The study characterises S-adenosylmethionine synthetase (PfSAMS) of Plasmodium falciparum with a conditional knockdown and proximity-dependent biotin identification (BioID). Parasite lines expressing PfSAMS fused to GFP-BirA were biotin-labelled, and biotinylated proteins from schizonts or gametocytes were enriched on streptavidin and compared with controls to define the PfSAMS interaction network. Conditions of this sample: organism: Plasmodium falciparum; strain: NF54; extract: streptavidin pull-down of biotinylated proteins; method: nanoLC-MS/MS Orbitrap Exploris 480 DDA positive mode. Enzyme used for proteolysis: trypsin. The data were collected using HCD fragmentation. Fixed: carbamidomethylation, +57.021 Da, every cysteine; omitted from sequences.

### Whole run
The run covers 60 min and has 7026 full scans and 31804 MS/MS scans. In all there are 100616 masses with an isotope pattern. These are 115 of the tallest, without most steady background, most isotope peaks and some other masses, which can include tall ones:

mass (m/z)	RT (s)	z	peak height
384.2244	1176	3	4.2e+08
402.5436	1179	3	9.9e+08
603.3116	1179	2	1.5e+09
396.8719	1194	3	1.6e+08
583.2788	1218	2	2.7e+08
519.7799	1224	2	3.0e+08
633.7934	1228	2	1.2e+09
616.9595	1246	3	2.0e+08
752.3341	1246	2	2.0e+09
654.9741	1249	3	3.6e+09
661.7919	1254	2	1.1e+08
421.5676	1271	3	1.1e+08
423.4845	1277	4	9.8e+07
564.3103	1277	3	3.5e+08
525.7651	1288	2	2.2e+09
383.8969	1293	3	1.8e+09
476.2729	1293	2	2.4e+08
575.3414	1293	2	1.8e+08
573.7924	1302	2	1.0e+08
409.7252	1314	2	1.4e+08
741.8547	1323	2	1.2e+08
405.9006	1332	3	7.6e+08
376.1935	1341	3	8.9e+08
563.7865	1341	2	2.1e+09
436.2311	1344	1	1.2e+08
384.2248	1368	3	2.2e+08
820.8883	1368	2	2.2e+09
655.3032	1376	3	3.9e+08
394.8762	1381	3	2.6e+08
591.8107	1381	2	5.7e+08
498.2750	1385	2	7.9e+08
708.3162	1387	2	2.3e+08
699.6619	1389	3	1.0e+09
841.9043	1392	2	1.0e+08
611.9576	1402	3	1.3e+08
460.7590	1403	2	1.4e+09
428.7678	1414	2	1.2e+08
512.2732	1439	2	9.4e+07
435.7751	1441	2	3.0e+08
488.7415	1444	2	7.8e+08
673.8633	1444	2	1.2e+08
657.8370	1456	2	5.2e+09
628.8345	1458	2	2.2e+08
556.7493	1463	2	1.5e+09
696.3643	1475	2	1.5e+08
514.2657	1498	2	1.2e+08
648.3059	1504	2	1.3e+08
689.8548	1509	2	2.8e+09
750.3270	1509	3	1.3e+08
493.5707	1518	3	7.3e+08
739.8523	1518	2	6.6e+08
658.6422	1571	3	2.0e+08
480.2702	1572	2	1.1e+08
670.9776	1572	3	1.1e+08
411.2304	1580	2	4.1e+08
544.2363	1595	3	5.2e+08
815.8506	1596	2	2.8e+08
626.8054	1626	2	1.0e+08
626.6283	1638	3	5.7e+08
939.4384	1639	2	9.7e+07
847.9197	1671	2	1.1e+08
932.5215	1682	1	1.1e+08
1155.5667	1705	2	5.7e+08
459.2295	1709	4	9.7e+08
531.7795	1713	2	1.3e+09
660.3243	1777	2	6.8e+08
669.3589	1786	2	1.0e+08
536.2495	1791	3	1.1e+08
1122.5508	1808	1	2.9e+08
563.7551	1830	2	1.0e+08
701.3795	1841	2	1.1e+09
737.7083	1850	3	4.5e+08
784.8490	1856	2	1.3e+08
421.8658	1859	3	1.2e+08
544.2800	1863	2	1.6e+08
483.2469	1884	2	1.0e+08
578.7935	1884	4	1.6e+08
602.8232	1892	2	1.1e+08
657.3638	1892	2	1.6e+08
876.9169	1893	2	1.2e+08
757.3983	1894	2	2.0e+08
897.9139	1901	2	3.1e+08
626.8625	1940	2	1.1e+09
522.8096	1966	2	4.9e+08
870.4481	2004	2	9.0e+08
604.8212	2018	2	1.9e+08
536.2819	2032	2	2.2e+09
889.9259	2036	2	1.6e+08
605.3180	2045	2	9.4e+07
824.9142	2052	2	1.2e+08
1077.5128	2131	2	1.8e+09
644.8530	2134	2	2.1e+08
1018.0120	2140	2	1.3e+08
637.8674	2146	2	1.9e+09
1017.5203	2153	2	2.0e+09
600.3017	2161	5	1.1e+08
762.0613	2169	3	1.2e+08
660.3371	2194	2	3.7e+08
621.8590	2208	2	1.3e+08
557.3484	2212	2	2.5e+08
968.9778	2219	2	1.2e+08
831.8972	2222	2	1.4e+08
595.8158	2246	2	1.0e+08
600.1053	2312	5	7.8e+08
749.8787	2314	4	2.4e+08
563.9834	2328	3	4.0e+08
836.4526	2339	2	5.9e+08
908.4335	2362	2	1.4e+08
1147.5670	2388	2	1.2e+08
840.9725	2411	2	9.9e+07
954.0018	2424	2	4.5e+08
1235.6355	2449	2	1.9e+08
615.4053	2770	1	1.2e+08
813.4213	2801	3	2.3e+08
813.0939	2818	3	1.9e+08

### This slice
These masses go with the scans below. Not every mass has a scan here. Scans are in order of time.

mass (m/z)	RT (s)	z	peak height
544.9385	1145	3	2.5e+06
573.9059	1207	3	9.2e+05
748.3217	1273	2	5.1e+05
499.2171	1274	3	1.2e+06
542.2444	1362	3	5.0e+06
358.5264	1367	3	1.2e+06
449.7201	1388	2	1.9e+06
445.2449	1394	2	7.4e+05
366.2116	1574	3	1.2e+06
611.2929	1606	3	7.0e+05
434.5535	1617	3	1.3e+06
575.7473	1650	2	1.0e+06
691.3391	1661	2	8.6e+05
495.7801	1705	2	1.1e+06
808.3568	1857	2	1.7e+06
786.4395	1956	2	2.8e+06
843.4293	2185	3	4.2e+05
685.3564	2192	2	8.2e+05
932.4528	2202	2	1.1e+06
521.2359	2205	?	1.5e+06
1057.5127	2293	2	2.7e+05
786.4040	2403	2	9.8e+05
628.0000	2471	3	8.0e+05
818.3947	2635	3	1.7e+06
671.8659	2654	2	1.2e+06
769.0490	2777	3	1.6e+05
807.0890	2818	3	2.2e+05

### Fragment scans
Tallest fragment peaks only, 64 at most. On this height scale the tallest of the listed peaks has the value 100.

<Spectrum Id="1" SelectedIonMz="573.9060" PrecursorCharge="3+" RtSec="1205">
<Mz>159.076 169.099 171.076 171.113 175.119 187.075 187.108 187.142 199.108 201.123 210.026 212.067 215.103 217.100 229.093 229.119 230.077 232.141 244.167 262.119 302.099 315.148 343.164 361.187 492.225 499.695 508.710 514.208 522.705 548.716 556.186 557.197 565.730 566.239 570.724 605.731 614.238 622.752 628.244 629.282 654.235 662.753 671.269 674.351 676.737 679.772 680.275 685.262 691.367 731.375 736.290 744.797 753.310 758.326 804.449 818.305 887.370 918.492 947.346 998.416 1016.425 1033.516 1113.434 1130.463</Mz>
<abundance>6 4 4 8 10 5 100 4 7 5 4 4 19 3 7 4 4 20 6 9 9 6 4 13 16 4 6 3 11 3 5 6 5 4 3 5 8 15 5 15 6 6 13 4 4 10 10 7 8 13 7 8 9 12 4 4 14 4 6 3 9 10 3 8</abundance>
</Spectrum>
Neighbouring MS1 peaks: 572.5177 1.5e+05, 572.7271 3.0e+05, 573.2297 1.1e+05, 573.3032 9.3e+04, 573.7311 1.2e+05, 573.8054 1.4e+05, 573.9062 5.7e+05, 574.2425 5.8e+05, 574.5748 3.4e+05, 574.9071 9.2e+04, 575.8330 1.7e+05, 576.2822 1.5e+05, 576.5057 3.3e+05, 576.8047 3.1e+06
Best match: DVFNNNEEEHMEGR
Assignment confidence: high
Annotation:
175.12	y1
187.11	a2
215.10	b2
229.09	NN internal
232.14	y2
262.12	FN internal
315.15	y5++
361.19	y3
492.23	y4
499.70	y8-H2O++
508.71	y8++
565.73	y9++
605.73	b10-H2O++
614.24	y10-NH3++
622.75	y10++
629.28	y5
671.27	b11-H2O++
679.77	y11++
680.28	b11++
736.29	b12-NH3++
744.80	b12++
753.31	y12++
758.33	y6
887.37	y7
998.42	y8-H2O
1016.43	y8
1113.43	y9-NH3
1130.46	y9

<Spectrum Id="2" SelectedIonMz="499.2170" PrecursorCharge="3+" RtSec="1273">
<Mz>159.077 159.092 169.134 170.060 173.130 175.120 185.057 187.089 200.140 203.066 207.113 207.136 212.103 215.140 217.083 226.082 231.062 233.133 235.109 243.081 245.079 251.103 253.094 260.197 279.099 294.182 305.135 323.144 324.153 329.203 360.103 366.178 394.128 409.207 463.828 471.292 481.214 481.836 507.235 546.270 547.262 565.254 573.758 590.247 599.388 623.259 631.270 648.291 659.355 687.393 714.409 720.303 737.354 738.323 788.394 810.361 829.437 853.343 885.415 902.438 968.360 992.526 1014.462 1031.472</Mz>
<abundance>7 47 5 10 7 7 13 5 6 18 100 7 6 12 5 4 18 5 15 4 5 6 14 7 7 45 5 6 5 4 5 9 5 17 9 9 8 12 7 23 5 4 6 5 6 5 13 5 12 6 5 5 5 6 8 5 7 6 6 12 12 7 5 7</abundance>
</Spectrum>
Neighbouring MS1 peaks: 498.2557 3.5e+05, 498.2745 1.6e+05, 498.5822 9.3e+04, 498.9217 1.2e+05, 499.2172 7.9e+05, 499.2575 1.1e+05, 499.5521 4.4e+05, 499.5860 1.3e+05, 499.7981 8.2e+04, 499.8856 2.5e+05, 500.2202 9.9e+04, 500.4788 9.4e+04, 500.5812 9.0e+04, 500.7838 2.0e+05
Best match: AYDDENELHDFK
Assignment confidence: high
Annotation:
203.07	DD-CO internal
207.11	a2
217.08	DE-CO internal
231.06	DD internal
235.11	b2
245.08	DE internal
251.10	YD-CO internal
253.09	HD internal
279.10	YD internal
294.18	y2
360.10	DDE internal
366.18	LHD internal
394.13	YDD internal
409.21	y3
507.24	y8-H2O++
546.27	y4
565.25	y9-NH3++
573.76	y9++
631.27	y10++
659.36	y5
788.39	y6
885.42	y7-NH3
902.44	y7
1014.46	y8-NH3
1031.47	y8

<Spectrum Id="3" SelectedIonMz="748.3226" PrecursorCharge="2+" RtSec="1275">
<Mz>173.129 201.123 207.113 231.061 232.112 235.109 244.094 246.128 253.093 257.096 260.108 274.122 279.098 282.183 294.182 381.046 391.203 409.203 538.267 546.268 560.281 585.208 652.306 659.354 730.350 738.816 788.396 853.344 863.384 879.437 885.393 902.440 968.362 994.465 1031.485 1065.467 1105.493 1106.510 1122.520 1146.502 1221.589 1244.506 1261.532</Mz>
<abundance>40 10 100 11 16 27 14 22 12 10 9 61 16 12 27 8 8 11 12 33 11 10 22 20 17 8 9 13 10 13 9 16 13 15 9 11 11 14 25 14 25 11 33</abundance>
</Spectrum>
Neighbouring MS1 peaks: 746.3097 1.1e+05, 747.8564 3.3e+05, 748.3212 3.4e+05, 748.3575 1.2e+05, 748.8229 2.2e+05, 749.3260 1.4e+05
The same neutral mass as scan 2, in a different charge state and at about the same time. The peaks in common include that scan's b2, y2, y4, y5, y6, y7 and y8.
Best match: AYDDENELHDFK
Assignment confidence: high
Annotation:
207.11	a2
231.06	DD internal
235.11	b2
244.09	EN internal
253.09	HD internal
279.10	YD internal
294.18	y2
391.20	y3-H2O
546.27	y4
659.35	y5
788.40	y6
902.44	y7
1031.49	y8
1146.50	y9
1244.51	y10-NH3
1261.53	y10

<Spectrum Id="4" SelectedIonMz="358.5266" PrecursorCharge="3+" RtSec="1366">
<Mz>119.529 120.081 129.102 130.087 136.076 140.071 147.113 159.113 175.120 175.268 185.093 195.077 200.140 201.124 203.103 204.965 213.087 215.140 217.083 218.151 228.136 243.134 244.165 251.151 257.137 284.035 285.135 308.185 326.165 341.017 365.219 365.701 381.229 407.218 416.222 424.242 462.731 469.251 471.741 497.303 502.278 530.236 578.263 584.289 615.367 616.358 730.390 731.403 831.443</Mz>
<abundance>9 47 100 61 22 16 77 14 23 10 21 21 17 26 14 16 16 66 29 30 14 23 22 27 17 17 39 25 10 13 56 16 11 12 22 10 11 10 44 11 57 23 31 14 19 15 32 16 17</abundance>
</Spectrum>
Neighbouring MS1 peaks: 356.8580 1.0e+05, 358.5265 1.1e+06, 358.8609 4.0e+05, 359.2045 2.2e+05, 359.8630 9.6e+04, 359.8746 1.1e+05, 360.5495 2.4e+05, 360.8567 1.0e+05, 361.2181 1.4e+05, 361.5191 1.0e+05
Best match: LETDIHFAK
Assignment confidence: high
Annotation:
120.08	Imm-F
129.10	y1-H2O
130.09	y1-NH3
147.11	y1
200.14	y2-H2O
201.12	y2-NH3
215.14	a2
217.08	TD internal
218.15	y2
243.13	b2
251.15	IH internal
285.14	HF internal
308.19	y5++
365.22	y3
365.70	y6++
407.22	y7-H2O++
416.22	y7++
471.74	y8-H2O++
502.28	y4
615.37	y5
730.39	y6
831.44	y7

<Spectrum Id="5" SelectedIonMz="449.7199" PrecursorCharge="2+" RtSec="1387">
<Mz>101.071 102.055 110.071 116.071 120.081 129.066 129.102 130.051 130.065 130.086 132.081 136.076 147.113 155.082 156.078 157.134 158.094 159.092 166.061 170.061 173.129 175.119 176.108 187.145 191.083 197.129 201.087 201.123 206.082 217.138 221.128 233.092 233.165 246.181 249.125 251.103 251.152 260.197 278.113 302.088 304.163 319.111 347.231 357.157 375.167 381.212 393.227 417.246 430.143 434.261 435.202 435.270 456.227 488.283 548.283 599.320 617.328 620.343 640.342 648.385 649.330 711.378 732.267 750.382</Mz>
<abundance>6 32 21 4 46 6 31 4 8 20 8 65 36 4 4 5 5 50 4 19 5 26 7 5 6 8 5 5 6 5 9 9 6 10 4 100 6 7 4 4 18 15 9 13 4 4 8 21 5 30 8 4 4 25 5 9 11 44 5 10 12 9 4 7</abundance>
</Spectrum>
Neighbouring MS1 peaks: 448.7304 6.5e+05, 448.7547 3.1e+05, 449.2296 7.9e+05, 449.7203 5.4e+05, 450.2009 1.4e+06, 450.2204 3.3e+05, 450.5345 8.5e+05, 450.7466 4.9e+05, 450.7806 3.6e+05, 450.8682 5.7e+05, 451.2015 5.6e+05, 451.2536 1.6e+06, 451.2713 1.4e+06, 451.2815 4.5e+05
Best match: DYWSTVK
Assignment confidence: fairly high
Annotation:
129.10	y1-H2O
130.09	y1-NH3
136.08	Imm-Y
147.11	y1
159.09	Imm-W
173.13	TV-CO internal
201.12	TV internal
246.18	y2
251.10	a2
347.23	y3
357.16	WST-H2O internal
375.17	WST internal
434.26	y4
620.34	y5

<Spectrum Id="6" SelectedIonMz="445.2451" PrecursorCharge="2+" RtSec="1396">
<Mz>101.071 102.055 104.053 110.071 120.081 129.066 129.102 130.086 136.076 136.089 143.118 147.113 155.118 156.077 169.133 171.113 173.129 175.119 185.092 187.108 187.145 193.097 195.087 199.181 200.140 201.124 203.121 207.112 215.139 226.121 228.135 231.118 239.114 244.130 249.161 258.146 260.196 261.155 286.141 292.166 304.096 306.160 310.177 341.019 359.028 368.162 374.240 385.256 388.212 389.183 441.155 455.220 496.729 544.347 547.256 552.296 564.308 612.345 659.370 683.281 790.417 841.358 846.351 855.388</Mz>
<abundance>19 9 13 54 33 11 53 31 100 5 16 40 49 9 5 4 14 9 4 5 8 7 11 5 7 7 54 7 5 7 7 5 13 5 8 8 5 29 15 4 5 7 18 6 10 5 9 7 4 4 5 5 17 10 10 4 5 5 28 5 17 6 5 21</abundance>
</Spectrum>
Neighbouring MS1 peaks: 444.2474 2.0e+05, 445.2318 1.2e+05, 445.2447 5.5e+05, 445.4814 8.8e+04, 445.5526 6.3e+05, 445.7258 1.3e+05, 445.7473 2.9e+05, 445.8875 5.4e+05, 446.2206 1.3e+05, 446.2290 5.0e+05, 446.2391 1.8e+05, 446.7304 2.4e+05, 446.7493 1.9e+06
Best match: VMDGLINK
Assignment confidence: high
Annotation:
104.05	Imm-M
129.10	y1-H2O
130.09	y1-NH3
147.11	y1
203.12	a2
231.12	b2
244.13	y2-NH3
261.16	y2
286.14	DGL internal
304.10	MDG internal
374.24	y3
544.35	y5
659.37	y6
790.42	y7

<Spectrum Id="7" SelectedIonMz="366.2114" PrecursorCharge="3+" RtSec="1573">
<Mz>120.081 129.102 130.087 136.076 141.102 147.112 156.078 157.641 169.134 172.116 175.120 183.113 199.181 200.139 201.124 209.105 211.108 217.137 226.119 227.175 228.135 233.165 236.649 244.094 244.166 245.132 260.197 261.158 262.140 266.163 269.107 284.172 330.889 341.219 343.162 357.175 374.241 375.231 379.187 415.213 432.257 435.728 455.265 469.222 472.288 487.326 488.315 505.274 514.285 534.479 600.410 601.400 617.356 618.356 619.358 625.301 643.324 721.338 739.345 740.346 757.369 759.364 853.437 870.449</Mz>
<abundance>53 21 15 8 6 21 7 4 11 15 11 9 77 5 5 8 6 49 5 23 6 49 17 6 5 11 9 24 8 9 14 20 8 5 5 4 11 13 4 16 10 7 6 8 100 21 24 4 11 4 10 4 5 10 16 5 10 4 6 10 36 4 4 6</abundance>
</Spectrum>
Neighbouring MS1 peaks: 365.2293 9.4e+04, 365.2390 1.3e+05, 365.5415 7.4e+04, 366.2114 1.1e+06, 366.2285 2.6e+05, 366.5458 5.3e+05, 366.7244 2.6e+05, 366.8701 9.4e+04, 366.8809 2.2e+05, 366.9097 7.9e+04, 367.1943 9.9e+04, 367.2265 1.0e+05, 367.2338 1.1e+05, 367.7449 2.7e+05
Best match: ILLNEVMHK
Assignment confidence: high
Annotation:
129.10	y1-H2O
130.09	y1-NH3
147.11	y1
199.18	a2
227.18	b2
266.16	y2-H2O
284.17	y2
341.22	LLN internal
343.16	NEV internal
357.18	LNE internal
379.19	y6++
415.21	y3
435.73	y7++
514.29	y4
643.32	y5
740.35	y6-NH3
757.37	y6
870.45	y7

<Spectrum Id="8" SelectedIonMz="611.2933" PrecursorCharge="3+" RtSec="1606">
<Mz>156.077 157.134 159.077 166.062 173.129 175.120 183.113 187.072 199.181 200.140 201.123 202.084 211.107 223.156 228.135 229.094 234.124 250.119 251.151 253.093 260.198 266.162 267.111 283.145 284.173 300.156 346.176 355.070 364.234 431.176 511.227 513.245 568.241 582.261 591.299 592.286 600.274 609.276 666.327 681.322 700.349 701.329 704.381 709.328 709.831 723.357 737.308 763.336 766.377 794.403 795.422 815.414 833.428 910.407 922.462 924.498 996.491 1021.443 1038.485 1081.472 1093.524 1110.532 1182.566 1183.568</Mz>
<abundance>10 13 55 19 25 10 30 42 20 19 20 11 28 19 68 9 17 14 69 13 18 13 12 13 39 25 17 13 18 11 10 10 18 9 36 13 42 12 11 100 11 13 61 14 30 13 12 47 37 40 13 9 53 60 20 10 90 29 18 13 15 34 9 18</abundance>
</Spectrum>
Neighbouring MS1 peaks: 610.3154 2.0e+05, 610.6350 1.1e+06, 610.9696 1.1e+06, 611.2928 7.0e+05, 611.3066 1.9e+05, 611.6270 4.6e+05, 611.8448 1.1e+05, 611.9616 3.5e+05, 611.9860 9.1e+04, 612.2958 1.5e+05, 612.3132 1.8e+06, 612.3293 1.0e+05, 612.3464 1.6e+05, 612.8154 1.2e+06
Best match: LHLSDDIQFYSNDHK
Assignment confidence: high
Annotation:
223.16	a2
251.15	b2
266.16	y2-H2O
284.17	y2
364.23	b3
431.18	LSDD internal
511.23	y8-NH3++
513.25	y4
582.26	y5-H2O
600.27	y5
681.32	b6
763.34	y6
794.40	b7
910.41	y7
922.46	b8
1021.44	y8-NH3

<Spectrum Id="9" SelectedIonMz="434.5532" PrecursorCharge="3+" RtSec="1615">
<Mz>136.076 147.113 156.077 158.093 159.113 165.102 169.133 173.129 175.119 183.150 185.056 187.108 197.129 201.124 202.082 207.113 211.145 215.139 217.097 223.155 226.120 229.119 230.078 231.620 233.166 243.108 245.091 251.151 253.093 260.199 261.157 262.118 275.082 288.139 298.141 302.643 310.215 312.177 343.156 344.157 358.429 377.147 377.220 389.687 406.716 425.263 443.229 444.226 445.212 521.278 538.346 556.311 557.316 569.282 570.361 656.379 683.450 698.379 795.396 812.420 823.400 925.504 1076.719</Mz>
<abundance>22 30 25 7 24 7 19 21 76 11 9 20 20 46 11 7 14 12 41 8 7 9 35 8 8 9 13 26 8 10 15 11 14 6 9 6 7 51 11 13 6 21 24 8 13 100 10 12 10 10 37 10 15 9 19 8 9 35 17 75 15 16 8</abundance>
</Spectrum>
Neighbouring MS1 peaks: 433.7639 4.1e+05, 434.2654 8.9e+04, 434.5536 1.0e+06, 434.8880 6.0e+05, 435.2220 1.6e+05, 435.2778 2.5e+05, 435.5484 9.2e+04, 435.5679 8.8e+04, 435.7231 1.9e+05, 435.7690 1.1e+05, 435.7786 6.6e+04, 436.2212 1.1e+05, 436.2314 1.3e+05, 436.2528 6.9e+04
Best match: FNDINCILHR
Assignment confidence: high
Annotation:
158.09	y1-NH3
175.12	y1
201.12	DI-CO internal
202.08	ND-CO internal
223.16	LH-CO internal
229.12	DI internal
230.08	ND internal
245.09	b2-NH3
251.15	LH internal
262.12	b2
275.08	NC internal
312.18	y2
377.15	b3
406.72	y6++
425.26	y3
538.35	y4
569.28	y9-NH3++
698.38	y5
795.40	y6-NH3
812.42	y6
925.50	y7

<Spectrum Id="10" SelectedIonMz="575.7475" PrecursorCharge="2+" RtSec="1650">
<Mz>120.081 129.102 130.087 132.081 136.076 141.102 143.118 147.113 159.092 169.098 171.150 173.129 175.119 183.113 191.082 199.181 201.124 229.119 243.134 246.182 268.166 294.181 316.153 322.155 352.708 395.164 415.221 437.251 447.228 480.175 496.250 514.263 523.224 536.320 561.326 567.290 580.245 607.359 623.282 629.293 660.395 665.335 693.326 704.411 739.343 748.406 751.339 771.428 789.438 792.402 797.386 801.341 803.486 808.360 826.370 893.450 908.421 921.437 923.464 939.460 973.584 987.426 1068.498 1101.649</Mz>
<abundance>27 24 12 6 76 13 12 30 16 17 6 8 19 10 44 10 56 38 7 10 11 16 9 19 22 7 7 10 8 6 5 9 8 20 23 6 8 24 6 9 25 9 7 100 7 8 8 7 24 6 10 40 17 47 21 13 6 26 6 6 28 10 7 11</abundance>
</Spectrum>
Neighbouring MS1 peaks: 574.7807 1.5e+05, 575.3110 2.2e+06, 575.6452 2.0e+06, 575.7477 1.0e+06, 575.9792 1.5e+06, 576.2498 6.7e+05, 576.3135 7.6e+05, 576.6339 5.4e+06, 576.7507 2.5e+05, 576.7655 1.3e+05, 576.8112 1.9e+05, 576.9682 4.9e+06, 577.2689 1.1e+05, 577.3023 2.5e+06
Best match: YWGDDGYFK
Assignment confidence: high
Annotation:
120.08	Imm-F
129.10	y1-H2O
130.09	y1-NH3
136.08	Imm-Y
147.11	y1
159.09	Imm-W
294.18	y2
322.16	a2
514.26	y4
629.29	y5
801.34	y7
987.43	y8
Apparently also in the isolation window: VEAADHQGIVPAVYVR/3 at m/z 575.31, with y1 175.12, b2 229.12, y3 437.25, y4 536.32, y5 607.36, b6 623.28, y6 704.41, b7 751.34, b8 808.36, b9 921.44, y9 973.58, y10 1101.65

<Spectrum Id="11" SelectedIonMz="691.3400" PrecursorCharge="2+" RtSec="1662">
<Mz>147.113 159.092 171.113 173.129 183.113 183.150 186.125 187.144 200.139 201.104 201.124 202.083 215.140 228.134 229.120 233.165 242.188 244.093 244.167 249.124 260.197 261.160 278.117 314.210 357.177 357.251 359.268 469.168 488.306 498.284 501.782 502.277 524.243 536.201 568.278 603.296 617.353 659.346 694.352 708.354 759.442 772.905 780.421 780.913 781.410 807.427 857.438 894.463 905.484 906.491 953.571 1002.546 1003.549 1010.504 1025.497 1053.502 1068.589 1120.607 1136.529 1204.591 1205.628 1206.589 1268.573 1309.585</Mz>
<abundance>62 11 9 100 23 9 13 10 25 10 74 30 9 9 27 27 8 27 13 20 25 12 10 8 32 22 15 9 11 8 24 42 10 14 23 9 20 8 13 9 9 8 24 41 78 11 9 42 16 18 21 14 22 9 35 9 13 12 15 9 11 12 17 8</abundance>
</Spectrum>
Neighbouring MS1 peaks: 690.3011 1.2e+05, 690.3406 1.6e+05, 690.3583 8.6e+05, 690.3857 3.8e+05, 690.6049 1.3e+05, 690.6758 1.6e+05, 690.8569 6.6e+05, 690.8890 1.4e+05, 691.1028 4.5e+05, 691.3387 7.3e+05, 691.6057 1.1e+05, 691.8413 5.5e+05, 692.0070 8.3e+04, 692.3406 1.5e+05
Best match: LDQMNYEEVIK
Assignment confidence: high
Annotation:
147.11	y1
201.12	a2
229.12	b2
242.19	y2-H2O
260.20	y2
357.18	b3
359.27	y3
488.31	y4
536.20	NYEE internal
568.28	y9-H2O++
617.35	y5
780.42	y6
894.46	y7
1025.50	y8
1136.53	y9-NH3
1268.57	y10

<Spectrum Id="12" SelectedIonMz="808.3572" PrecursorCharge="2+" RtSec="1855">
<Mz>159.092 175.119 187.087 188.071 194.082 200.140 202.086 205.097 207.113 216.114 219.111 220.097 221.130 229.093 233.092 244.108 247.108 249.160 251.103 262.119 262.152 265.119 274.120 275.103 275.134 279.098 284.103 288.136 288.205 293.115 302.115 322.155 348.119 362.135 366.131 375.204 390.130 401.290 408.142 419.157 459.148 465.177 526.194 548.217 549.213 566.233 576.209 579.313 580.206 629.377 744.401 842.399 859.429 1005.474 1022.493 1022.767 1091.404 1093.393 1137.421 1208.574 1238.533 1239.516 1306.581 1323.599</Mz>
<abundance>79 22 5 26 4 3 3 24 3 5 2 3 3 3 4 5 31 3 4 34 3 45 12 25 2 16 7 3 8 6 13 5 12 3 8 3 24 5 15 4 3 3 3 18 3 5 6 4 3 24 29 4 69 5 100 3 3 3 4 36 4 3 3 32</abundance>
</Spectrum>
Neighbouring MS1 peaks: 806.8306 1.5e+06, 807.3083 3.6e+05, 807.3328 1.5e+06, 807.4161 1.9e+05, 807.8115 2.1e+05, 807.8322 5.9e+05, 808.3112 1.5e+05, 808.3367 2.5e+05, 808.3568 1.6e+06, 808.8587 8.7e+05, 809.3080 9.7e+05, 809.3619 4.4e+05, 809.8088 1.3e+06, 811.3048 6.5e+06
Best match: EYDWYDDNNIIR
Assignment confidence: high
Annotation:
159.09	Imm-W
175.12	y1
229.09	NN internal
251.10	YD-CO internal
265.12	a2
274.12	DW-CO internal
275.10	b2-H2O
279.10	YD internal
288.21	y2
293.12	b2
302.12	DW internal
390.13	b3-H2O
401.29	y3
408.14	b3
459.15	DDNN internal
465.18	YDW internal
576.21	b4-H2O
580.21	DWYD internal
629.38	y5
744.40	y6
842.40	y7-NH3
859.43	y7
1005.47	y8-NH3
1022.49	y8
1208.57	y9
1306.58	y10-NH3
1323.60	y10

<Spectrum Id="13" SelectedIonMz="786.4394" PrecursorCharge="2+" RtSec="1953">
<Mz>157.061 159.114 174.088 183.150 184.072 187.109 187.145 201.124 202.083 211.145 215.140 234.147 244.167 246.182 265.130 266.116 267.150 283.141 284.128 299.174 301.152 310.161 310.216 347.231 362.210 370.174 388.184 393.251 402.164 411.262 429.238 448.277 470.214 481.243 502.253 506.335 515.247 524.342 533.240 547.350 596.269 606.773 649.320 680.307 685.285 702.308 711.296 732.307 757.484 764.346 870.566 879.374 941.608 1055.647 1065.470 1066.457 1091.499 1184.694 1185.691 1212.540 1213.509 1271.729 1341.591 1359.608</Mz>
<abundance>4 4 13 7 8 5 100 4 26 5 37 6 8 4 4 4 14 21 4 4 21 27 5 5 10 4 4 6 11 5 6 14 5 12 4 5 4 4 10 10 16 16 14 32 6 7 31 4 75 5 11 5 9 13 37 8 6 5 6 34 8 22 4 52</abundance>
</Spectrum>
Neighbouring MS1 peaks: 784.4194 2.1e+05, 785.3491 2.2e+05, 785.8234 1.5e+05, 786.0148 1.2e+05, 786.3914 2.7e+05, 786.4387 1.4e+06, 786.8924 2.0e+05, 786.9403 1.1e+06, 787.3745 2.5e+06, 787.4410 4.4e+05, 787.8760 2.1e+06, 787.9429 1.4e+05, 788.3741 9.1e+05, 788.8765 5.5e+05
Best match: NSVSENAIPIVTLSK
Assignment confidence: high
Annotation:
174.09	a2
184.07	b2-H2O
202.08	b2
234.15	y2
283.14	b3-H2O
284.13	b3-NH3
299.17	NAI internal
301.15	b3
310.22	PIV internal
347.23	y3
370.17	b4-H2O
388.18	b4
402.16	SENA internal
411.26	PIVT internal
448.28	y4
547.35	y5
685.29	b7-NH3
702.31	b7
757.48	y7
870.57	y8
941.61	y9
1055.65	y10
1184.69	y11
1185.69	y11 isotope
1271.73	y12

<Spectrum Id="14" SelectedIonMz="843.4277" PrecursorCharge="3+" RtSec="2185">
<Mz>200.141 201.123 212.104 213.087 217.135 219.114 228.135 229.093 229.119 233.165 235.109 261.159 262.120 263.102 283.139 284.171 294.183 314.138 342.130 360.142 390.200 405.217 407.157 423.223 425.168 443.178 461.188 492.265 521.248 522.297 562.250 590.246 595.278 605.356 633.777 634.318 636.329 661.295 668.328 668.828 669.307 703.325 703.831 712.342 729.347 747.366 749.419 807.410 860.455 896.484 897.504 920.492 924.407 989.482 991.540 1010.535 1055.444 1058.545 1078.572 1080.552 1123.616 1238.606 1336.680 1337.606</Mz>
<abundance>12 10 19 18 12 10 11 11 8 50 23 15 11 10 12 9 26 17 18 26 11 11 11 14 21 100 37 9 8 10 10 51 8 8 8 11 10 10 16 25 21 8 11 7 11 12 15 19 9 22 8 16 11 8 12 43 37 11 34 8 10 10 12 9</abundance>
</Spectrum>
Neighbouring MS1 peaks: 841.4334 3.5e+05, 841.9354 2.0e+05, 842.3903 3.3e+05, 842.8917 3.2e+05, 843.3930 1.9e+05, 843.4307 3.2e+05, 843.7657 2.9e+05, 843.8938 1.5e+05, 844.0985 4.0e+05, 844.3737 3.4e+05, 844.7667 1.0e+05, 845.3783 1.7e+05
Best match: FINDKEIESTNNLNFNIVEFK
Assignment confidence: high
Annotation:
233.17	a2
261.16	b2
294.18	y2
405.22	y3-H2O
423.22	y3
522.30	y4
703.33	b12++
703.83	b12++ isotope
729.35	b6-H2O
747.37	b6
749.42	y6
860.46	b7
896.48	y7
989.48	b8
1010.54	y8
1123.62	y9

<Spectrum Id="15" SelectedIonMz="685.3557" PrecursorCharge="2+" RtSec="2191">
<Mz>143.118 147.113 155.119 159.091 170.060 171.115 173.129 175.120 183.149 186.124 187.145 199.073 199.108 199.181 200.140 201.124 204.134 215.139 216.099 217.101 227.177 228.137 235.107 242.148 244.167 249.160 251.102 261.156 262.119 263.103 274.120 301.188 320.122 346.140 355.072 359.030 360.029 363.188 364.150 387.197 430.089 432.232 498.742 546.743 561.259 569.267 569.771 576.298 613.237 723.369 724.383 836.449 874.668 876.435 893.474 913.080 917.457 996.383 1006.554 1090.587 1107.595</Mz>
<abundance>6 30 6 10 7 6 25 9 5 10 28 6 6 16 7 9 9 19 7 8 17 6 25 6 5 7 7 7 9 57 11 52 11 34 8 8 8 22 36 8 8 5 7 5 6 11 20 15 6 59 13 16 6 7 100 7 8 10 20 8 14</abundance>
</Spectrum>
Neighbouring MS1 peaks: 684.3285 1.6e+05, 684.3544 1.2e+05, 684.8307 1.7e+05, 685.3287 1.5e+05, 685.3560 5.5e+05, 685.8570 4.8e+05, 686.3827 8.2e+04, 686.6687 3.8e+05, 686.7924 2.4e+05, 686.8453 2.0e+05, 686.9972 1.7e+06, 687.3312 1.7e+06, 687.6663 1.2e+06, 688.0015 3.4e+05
Best match: FDTLGIFNVSEK
Assignment confidence: high
Annotation:
143.12	LG-CO internal
147.11	y1
171.12	LG internal
187.15	TL-CO internal
215.14	TL internal
235.11	a2
262.12	FN internal
263.10	b2
346.14	b3-H2O
363.19	y3
364.15	b3
576.30	y5
723.37	y6
836.45	y7
876.44	y8-NH3
893.47	y8
1006.55	y9
1090.59	y10-NH3
1107.60	y10

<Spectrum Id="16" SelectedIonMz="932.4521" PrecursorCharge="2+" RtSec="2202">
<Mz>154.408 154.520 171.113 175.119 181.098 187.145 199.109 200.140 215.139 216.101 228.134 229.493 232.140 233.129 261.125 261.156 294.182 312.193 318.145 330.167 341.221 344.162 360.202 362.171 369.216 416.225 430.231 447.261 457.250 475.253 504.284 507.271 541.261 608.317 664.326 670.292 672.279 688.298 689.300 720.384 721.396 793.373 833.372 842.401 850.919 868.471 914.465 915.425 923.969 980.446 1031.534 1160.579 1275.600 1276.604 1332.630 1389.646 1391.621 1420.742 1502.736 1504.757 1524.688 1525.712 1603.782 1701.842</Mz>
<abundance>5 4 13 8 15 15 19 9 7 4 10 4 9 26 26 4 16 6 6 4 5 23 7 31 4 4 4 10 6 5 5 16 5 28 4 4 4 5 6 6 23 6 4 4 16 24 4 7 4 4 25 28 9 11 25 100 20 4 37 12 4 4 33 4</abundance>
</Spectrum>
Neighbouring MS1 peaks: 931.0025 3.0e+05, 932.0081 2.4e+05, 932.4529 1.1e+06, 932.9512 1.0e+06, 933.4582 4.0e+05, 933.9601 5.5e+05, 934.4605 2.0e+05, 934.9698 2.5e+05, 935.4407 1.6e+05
Best match: YPTLGGDEYFITFQGR
Assignment confidence: high
Annotation:
171.11	LG internal
175.12	y1
181.10	PT-H2O internal
187.15	TL-CO internal
199.11	PT internal
215.14	TL internal
228.13	LGG internal
232.14	y2
233.13	a2
261.13	b2
294.18	PTL-H2O internal
312.19	PTL internal
344.16	b3-H2O
360.20	y3
362.17	b3
369.22	PTLG internal
447.26	a4
457.25	b4-H2O
475.25	b4
507.27	y4
541.26	PTLGGD internal
608.32	y5
721.40	y6
833.37	b8
842.40	y15-NH3++
850.92	y15++
868.47	y7
1031.53	y8
1160.58	y9
1275.60	y10
1276.60	y10 isotope
1332.63	y11
1389.65	y12
1502.74	y13
1603.78	y14

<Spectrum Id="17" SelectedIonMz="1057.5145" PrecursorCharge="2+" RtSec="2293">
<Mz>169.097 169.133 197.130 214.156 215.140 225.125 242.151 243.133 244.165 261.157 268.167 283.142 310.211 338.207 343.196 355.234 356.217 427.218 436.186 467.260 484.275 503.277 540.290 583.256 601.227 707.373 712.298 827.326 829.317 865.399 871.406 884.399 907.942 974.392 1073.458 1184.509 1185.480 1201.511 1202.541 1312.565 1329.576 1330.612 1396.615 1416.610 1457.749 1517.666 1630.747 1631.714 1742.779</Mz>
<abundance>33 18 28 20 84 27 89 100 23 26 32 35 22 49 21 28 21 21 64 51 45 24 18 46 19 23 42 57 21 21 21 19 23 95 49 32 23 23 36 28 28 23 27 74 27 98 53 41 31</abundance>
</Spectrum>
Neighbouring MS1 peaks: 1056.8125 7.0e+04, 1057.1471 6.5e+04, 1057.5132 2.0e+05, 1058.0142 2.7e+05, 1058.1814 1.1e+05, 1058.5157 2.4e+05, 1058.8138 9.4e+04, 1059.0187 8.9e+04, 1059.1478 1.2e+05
Best match: ELIQLTSQQVFDEFCEK
Assignment confidence: high
Annotation:
214.16	IQ-CO internal
215.14	a2
225.13	b2-H2O
242.15	IQ internal
243.13	b2
338.21	b3-H2O
343.20	QLT internal
355.23	LIQ internal
356.22	b3
436.19	y3
484.28	b4
583.26	y4
712.30	y5
827.33	y6
974.39	y7
1073.46	y8
1184.51	y9-NH3
1201.51	y9
1312.57	y10-NH3
1329.58	y10
1416.61	y11
1517.67	y12
1630.75	y13

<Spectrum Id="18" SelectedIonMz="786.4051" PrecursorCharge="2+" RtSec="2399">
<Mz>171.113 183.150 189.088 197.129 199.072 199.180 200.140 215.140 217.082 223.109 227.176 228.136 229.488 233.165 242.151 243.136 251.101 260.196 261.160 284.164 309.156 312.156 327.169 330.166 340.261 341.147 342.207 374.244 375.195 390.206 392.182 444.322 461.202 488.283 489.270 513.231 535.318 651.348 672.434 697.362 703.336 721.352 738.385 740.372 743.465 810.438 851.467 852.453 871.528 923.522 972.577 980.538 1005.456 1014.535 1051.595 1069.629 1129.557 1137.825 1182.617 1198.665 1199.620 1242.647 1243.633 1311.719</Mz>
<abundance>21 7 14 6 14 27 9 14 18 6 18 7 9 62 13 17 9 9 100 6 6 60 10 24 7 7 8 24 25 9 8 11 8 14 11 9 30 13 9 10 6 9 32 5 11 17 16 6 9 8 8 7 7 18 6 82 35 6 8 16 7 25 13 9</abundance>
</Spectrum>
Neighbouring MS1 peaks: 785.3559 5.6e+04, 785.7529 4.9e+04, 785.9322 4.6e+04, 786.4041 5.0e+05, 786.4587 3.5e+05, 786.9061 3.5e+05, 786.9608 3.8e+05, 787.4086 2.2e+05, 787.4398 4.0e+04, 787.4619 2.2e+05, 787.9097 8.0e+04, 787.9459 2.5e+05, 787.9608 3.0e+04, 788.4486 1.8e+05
Best match: DTIIDYISYLNNK
Assignment confidence: high
Annotation:
189.09	a2
199.07	b2-H2O
217.08	b2
261.16	y2
312.16	b3-H2O
330.17	b3
342.21	IID internal
375.20	y3
392.18	IDY internal
488.28	y4
651.35	y5
703.34	b6-H2O
721.35	b6
738.39	y6
851.47	y7
1014.54	y8
1129.56	y9
1242.65	y10
Apparently also in the isolation window: LFLEPTQADIALLK/2 at m/z 786.46, with y2 260.20, b3 374.24, y4 444.32, y6 672.43, y7 743.47, y8 871.53, y9 972.58, y10 1069.63

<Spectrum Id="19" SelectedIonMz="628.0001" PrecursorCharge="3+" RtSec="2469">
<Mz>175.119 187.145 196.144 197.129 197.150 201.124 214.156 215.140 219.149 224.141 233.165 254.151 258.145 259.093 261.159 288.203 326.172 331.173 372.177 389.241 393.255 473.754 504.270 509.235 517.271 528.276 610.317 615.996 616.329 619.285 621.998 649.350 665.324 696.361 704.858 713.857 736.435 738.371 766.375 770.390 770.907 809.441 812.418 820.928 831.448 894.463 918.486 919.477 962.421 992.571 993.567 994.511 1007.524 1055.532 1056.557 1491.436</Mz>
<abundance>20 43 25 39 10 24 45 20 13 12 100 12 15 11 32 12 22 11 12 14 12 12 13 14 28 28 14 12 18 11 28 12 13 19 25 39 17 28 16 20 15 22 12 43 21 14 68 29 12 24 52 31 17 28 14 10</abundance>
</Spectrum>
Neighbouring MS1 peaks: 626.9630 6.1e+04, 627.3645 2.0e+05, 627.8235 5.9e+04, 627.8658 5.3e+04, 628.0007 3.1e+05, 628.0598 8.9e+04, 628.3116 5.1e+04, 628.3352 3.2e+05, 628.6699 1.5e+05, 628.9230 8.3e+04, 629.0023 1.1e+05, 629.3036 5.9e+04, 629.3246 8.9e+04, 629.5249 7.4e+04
Best match: QLTLEELHSVLDDLEK
Assignment confidence: high
Annotation:
187.15	LT-CO internal
197.13	LT-H2O internal
214.16	a2
215.14	LT internal
224.14	b2-H2O
258.15	y2-H2O
259.09	EE internal
326.17	b3-NH3
372.18	LEE internal
389.24	y3
473.75	b8-H2O++
504.27	y4
509.24	EELH internal
517.27	b9-H2O++
528.28	y9++
619.29	y5
622.00	prec-H2O+++
696.36	b6-H2O
704.86	y12-H2O++
713.86	y12++
738.37	b13-H2O++
770.39	y13++
809.44	b7-H2O
812.42	y14-NH3++
820.93	y14++
831.45	y7
918.49	y8
1055.53	y9

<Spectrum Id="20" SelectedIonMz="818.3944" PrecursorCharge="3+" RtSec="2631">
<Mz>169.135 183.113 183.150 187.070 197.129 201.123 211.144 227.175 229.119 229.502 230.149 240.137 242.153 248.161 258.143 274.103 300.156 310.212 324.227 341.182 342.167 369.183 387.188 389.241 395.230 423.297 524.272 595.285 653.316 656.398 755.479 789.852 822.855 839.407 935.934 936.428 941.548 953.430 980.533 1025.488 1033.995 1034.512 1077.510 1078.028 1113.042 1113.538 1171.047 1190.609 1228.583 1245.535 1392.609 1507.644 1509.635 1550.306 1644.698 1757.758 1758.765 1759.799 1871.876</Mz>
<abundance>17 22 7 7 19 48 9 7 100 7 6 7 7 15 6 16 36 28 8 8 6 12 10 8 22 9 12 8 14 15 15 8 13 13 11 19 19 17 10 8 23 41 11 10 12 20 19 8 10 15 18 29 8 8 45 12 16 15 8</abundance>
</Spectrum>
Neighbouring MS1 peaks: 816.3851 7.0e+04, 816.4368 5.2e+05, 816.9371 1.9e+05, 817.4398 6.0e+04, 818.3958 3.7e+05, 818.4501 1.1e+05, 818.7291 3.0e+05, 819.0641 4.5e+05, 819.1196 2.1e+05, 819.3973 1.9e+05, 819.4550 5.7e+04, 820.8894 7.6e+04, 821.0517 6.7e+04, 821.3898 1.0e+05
Best match: IDASPVLLHDFYENWEEFTK
Assignment confidence: high
Annotation:
169.14	PV-CO internal
187.07	DA internal
197.13	PV internal
201.12	a2
227.18	LL internal
229.12	b2
230.15	y2-H2O
248.16	y2
274.10	DAS internal
300.16	b3
310.21	PVL internal
369.18	b4-H2O
387.19	b4
395.23	y3
423.30	PVLL internal
524.27	y4
653.32	y5
822.86	y12++
839.41	y6
935.93	y14++
936.43	y14++ isotope
953.43	y7
1025.49	y16-NH3++
1034.00	y16++
1077.51	y17++
1113.04	y18++
1113.54	y18++ isotope
1190.61	b11-H2O
1245.54	y9
1392.61	y10
1507.64	y11
1644.70	y12

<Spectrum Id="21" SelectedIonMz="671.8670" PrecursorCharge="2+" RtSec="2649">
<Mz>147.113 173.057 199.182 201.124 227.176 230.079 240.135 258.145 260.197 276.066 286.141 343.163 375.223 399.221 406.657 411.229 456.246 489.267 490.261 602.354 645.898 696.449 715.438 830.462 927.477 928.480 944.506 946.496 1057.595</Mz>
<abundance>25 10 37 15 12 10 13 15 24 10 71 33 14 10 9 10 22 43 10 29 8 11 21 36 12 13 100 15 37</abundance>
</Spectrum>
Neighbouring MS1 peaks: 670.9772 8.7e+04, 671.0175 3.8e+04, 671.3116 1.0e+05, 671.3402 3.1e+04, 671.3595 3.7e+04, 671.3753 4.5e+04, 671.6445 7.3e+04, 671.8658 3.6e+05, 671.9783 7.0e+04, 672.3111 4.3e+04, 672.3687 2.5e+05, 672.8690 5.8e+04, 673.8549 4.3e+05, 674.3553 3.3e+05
Best match: GDIINDLINDLK
Assignment confidence: high
Annotation:
147.11	y1
173.06	b2
199.18	II-CO internal
227.18	II internal
230.08	ND internal
258.15	a3
260.20	y2
286.14	b3
343.16	IND internal
375.22	y3
399.22	b4
456.25	DIIN internal
489.27	y4
602.35	y5
715.44	y6
830.46	y7
927.48	y8-NH3
928.48	y8-NH3 isotope
944.51	y8
1057.60	y9

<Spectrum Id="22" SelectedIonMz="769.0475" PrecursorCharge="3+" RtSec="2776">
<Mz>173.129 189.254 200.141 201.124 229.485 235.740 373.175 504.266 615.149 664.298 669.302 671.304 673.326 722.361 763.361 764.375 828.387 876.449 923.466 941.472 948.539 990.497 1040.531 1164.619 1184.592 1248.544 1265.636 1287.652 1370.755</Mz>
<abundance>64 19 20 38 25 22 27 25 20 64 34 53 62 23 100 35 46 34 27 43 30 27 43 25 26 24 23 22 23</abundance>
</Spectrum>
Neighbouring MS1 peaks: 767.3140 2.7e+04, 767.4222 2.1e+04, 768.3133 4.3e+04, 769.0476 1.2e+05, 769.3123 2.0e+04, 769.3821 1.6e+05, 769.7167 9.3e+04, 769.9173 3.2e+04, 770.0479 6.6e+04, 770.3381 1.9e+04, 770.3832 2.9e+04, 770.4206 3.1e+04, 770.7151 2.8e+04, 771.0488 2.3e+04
Best match: SLDLFHDLVSGMNIVCLEDK
Assignment confidence: high
Annotation:
173.13	a2
201.12	b2
373.18	y3-H2O
504.27	y4
664.30	y5
763.36	y6
828.39	b7
876.45	y7
923.47	b8-H2O
941.47	b8
990.50	y8
1040.53	b9
1184.59	b11
1248.54	y11-NH3

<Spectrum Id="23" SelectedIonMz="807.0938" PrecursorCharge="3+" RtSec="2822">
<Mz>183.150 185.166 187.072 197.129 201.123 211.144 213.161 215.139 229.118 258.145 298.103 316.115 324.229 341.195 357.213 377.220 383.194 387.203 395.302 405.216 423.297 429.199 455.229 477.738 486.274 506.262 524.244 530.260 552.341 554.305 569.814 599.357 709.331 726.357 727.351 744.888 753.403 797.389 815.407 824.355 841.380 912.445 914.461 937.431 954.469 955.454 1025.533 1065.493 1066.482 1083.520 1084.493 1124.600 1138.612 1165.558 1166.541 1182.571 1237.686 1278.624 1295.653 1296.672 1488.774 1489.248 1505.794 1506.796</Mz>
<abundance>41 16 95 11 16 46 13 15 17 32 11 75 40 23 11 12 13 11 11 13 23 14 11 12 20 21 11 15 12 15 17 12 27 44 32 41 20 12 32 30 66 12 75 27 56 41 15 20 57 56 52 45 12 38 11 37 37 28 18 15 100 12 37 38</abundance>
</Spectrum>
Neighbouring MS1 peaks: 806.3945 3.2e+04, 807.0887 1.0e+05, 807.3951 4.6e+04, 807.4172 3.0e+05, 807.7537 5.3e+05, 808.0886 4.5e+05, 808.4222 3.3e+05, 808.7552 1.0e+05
Best match: GEELFT[Dehydrated]GVVPILVELDGDVNGHK
Assignment confidence: fairly high
Annotation:
183.15	PI-CO internal
185.17	LV-CO internal
187.07	b2
197.13	VP internal
201.12	VE-CO internal
211.14	PI internal
213.16	LV internal
229.12	VE internal
298.10	b3-H2O
316.12	b3
324.23	PIL internal
341.20	y3
387.20	FT[Dehydrated]GV internal
423.30	VPIL internal
429.20	b4
455.23	y4
477.74	y9++
552.34	PILVE internal
554.31	y5
709.33	y7-NH3
726.36	y7
744.89	y14-NH3++
753.40	y14++
797.39	b8-H2O
815.41	b8
824.36	y8-NH3
841.38	y8
914.46	b9
937.43	y9-NH3
954.47	y9
1065.49	y10-H2O
1066.48	y10-NH3
1083.52	y10
1124.60	b11
1165.56	y11-NH3
1182.57	y11
1237.69	b12
1278.62	y12-NH3
1295.65	y12
1488.77	y14-NH3
1505.79	y14
1506.80	y14 isotope

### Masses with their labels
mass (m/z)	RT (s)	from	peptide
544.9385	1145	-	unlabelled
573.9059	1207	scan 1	DVFNNNEEEHMEGR
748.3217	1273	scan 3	AYDDENELHDFK
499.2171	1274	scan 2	AYDDENELHDFK
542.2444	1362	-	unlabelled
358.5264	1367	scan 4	LETDIHFAK
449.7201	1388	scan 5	DYWSTVK
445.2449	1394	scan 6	VMDGLINK
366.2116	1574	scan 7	ILLNEVMHK
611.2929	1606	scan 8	LHLSDDIQFYSNDHK
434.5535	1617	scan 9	FNDINCILHR
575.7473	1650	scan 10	YWGDDGYFK
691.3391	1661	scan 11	LDQMNYEEVIK
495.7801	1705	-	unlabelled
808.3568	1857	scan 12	EYDWYDDNNIIR
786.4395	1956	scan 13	NSVSENAIPIVTLSK
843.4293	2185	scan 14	FINDKEIESTNNLNFNIVEFK
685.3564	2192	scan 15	FDTLGIFNVSEK
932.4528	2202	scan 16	YPTLGGDEYFITFQGR
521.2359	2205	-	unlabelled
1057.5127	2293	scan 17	ELIQLTSQQVFDEFCEK
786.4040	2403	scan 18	DTIIDYISYLNNK
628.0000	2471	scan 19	QLTLEELHSVLDDLEK
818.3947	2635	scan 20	IDASPVLLHDFYENWEEFTK
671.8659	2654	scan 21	GDIINDLINDLK
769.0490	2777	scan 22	SLDLFHDLVSGMNIVCLEDK
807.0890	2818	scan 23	GEELFT[Dehydrated]GVVPILVELDGDVNGHK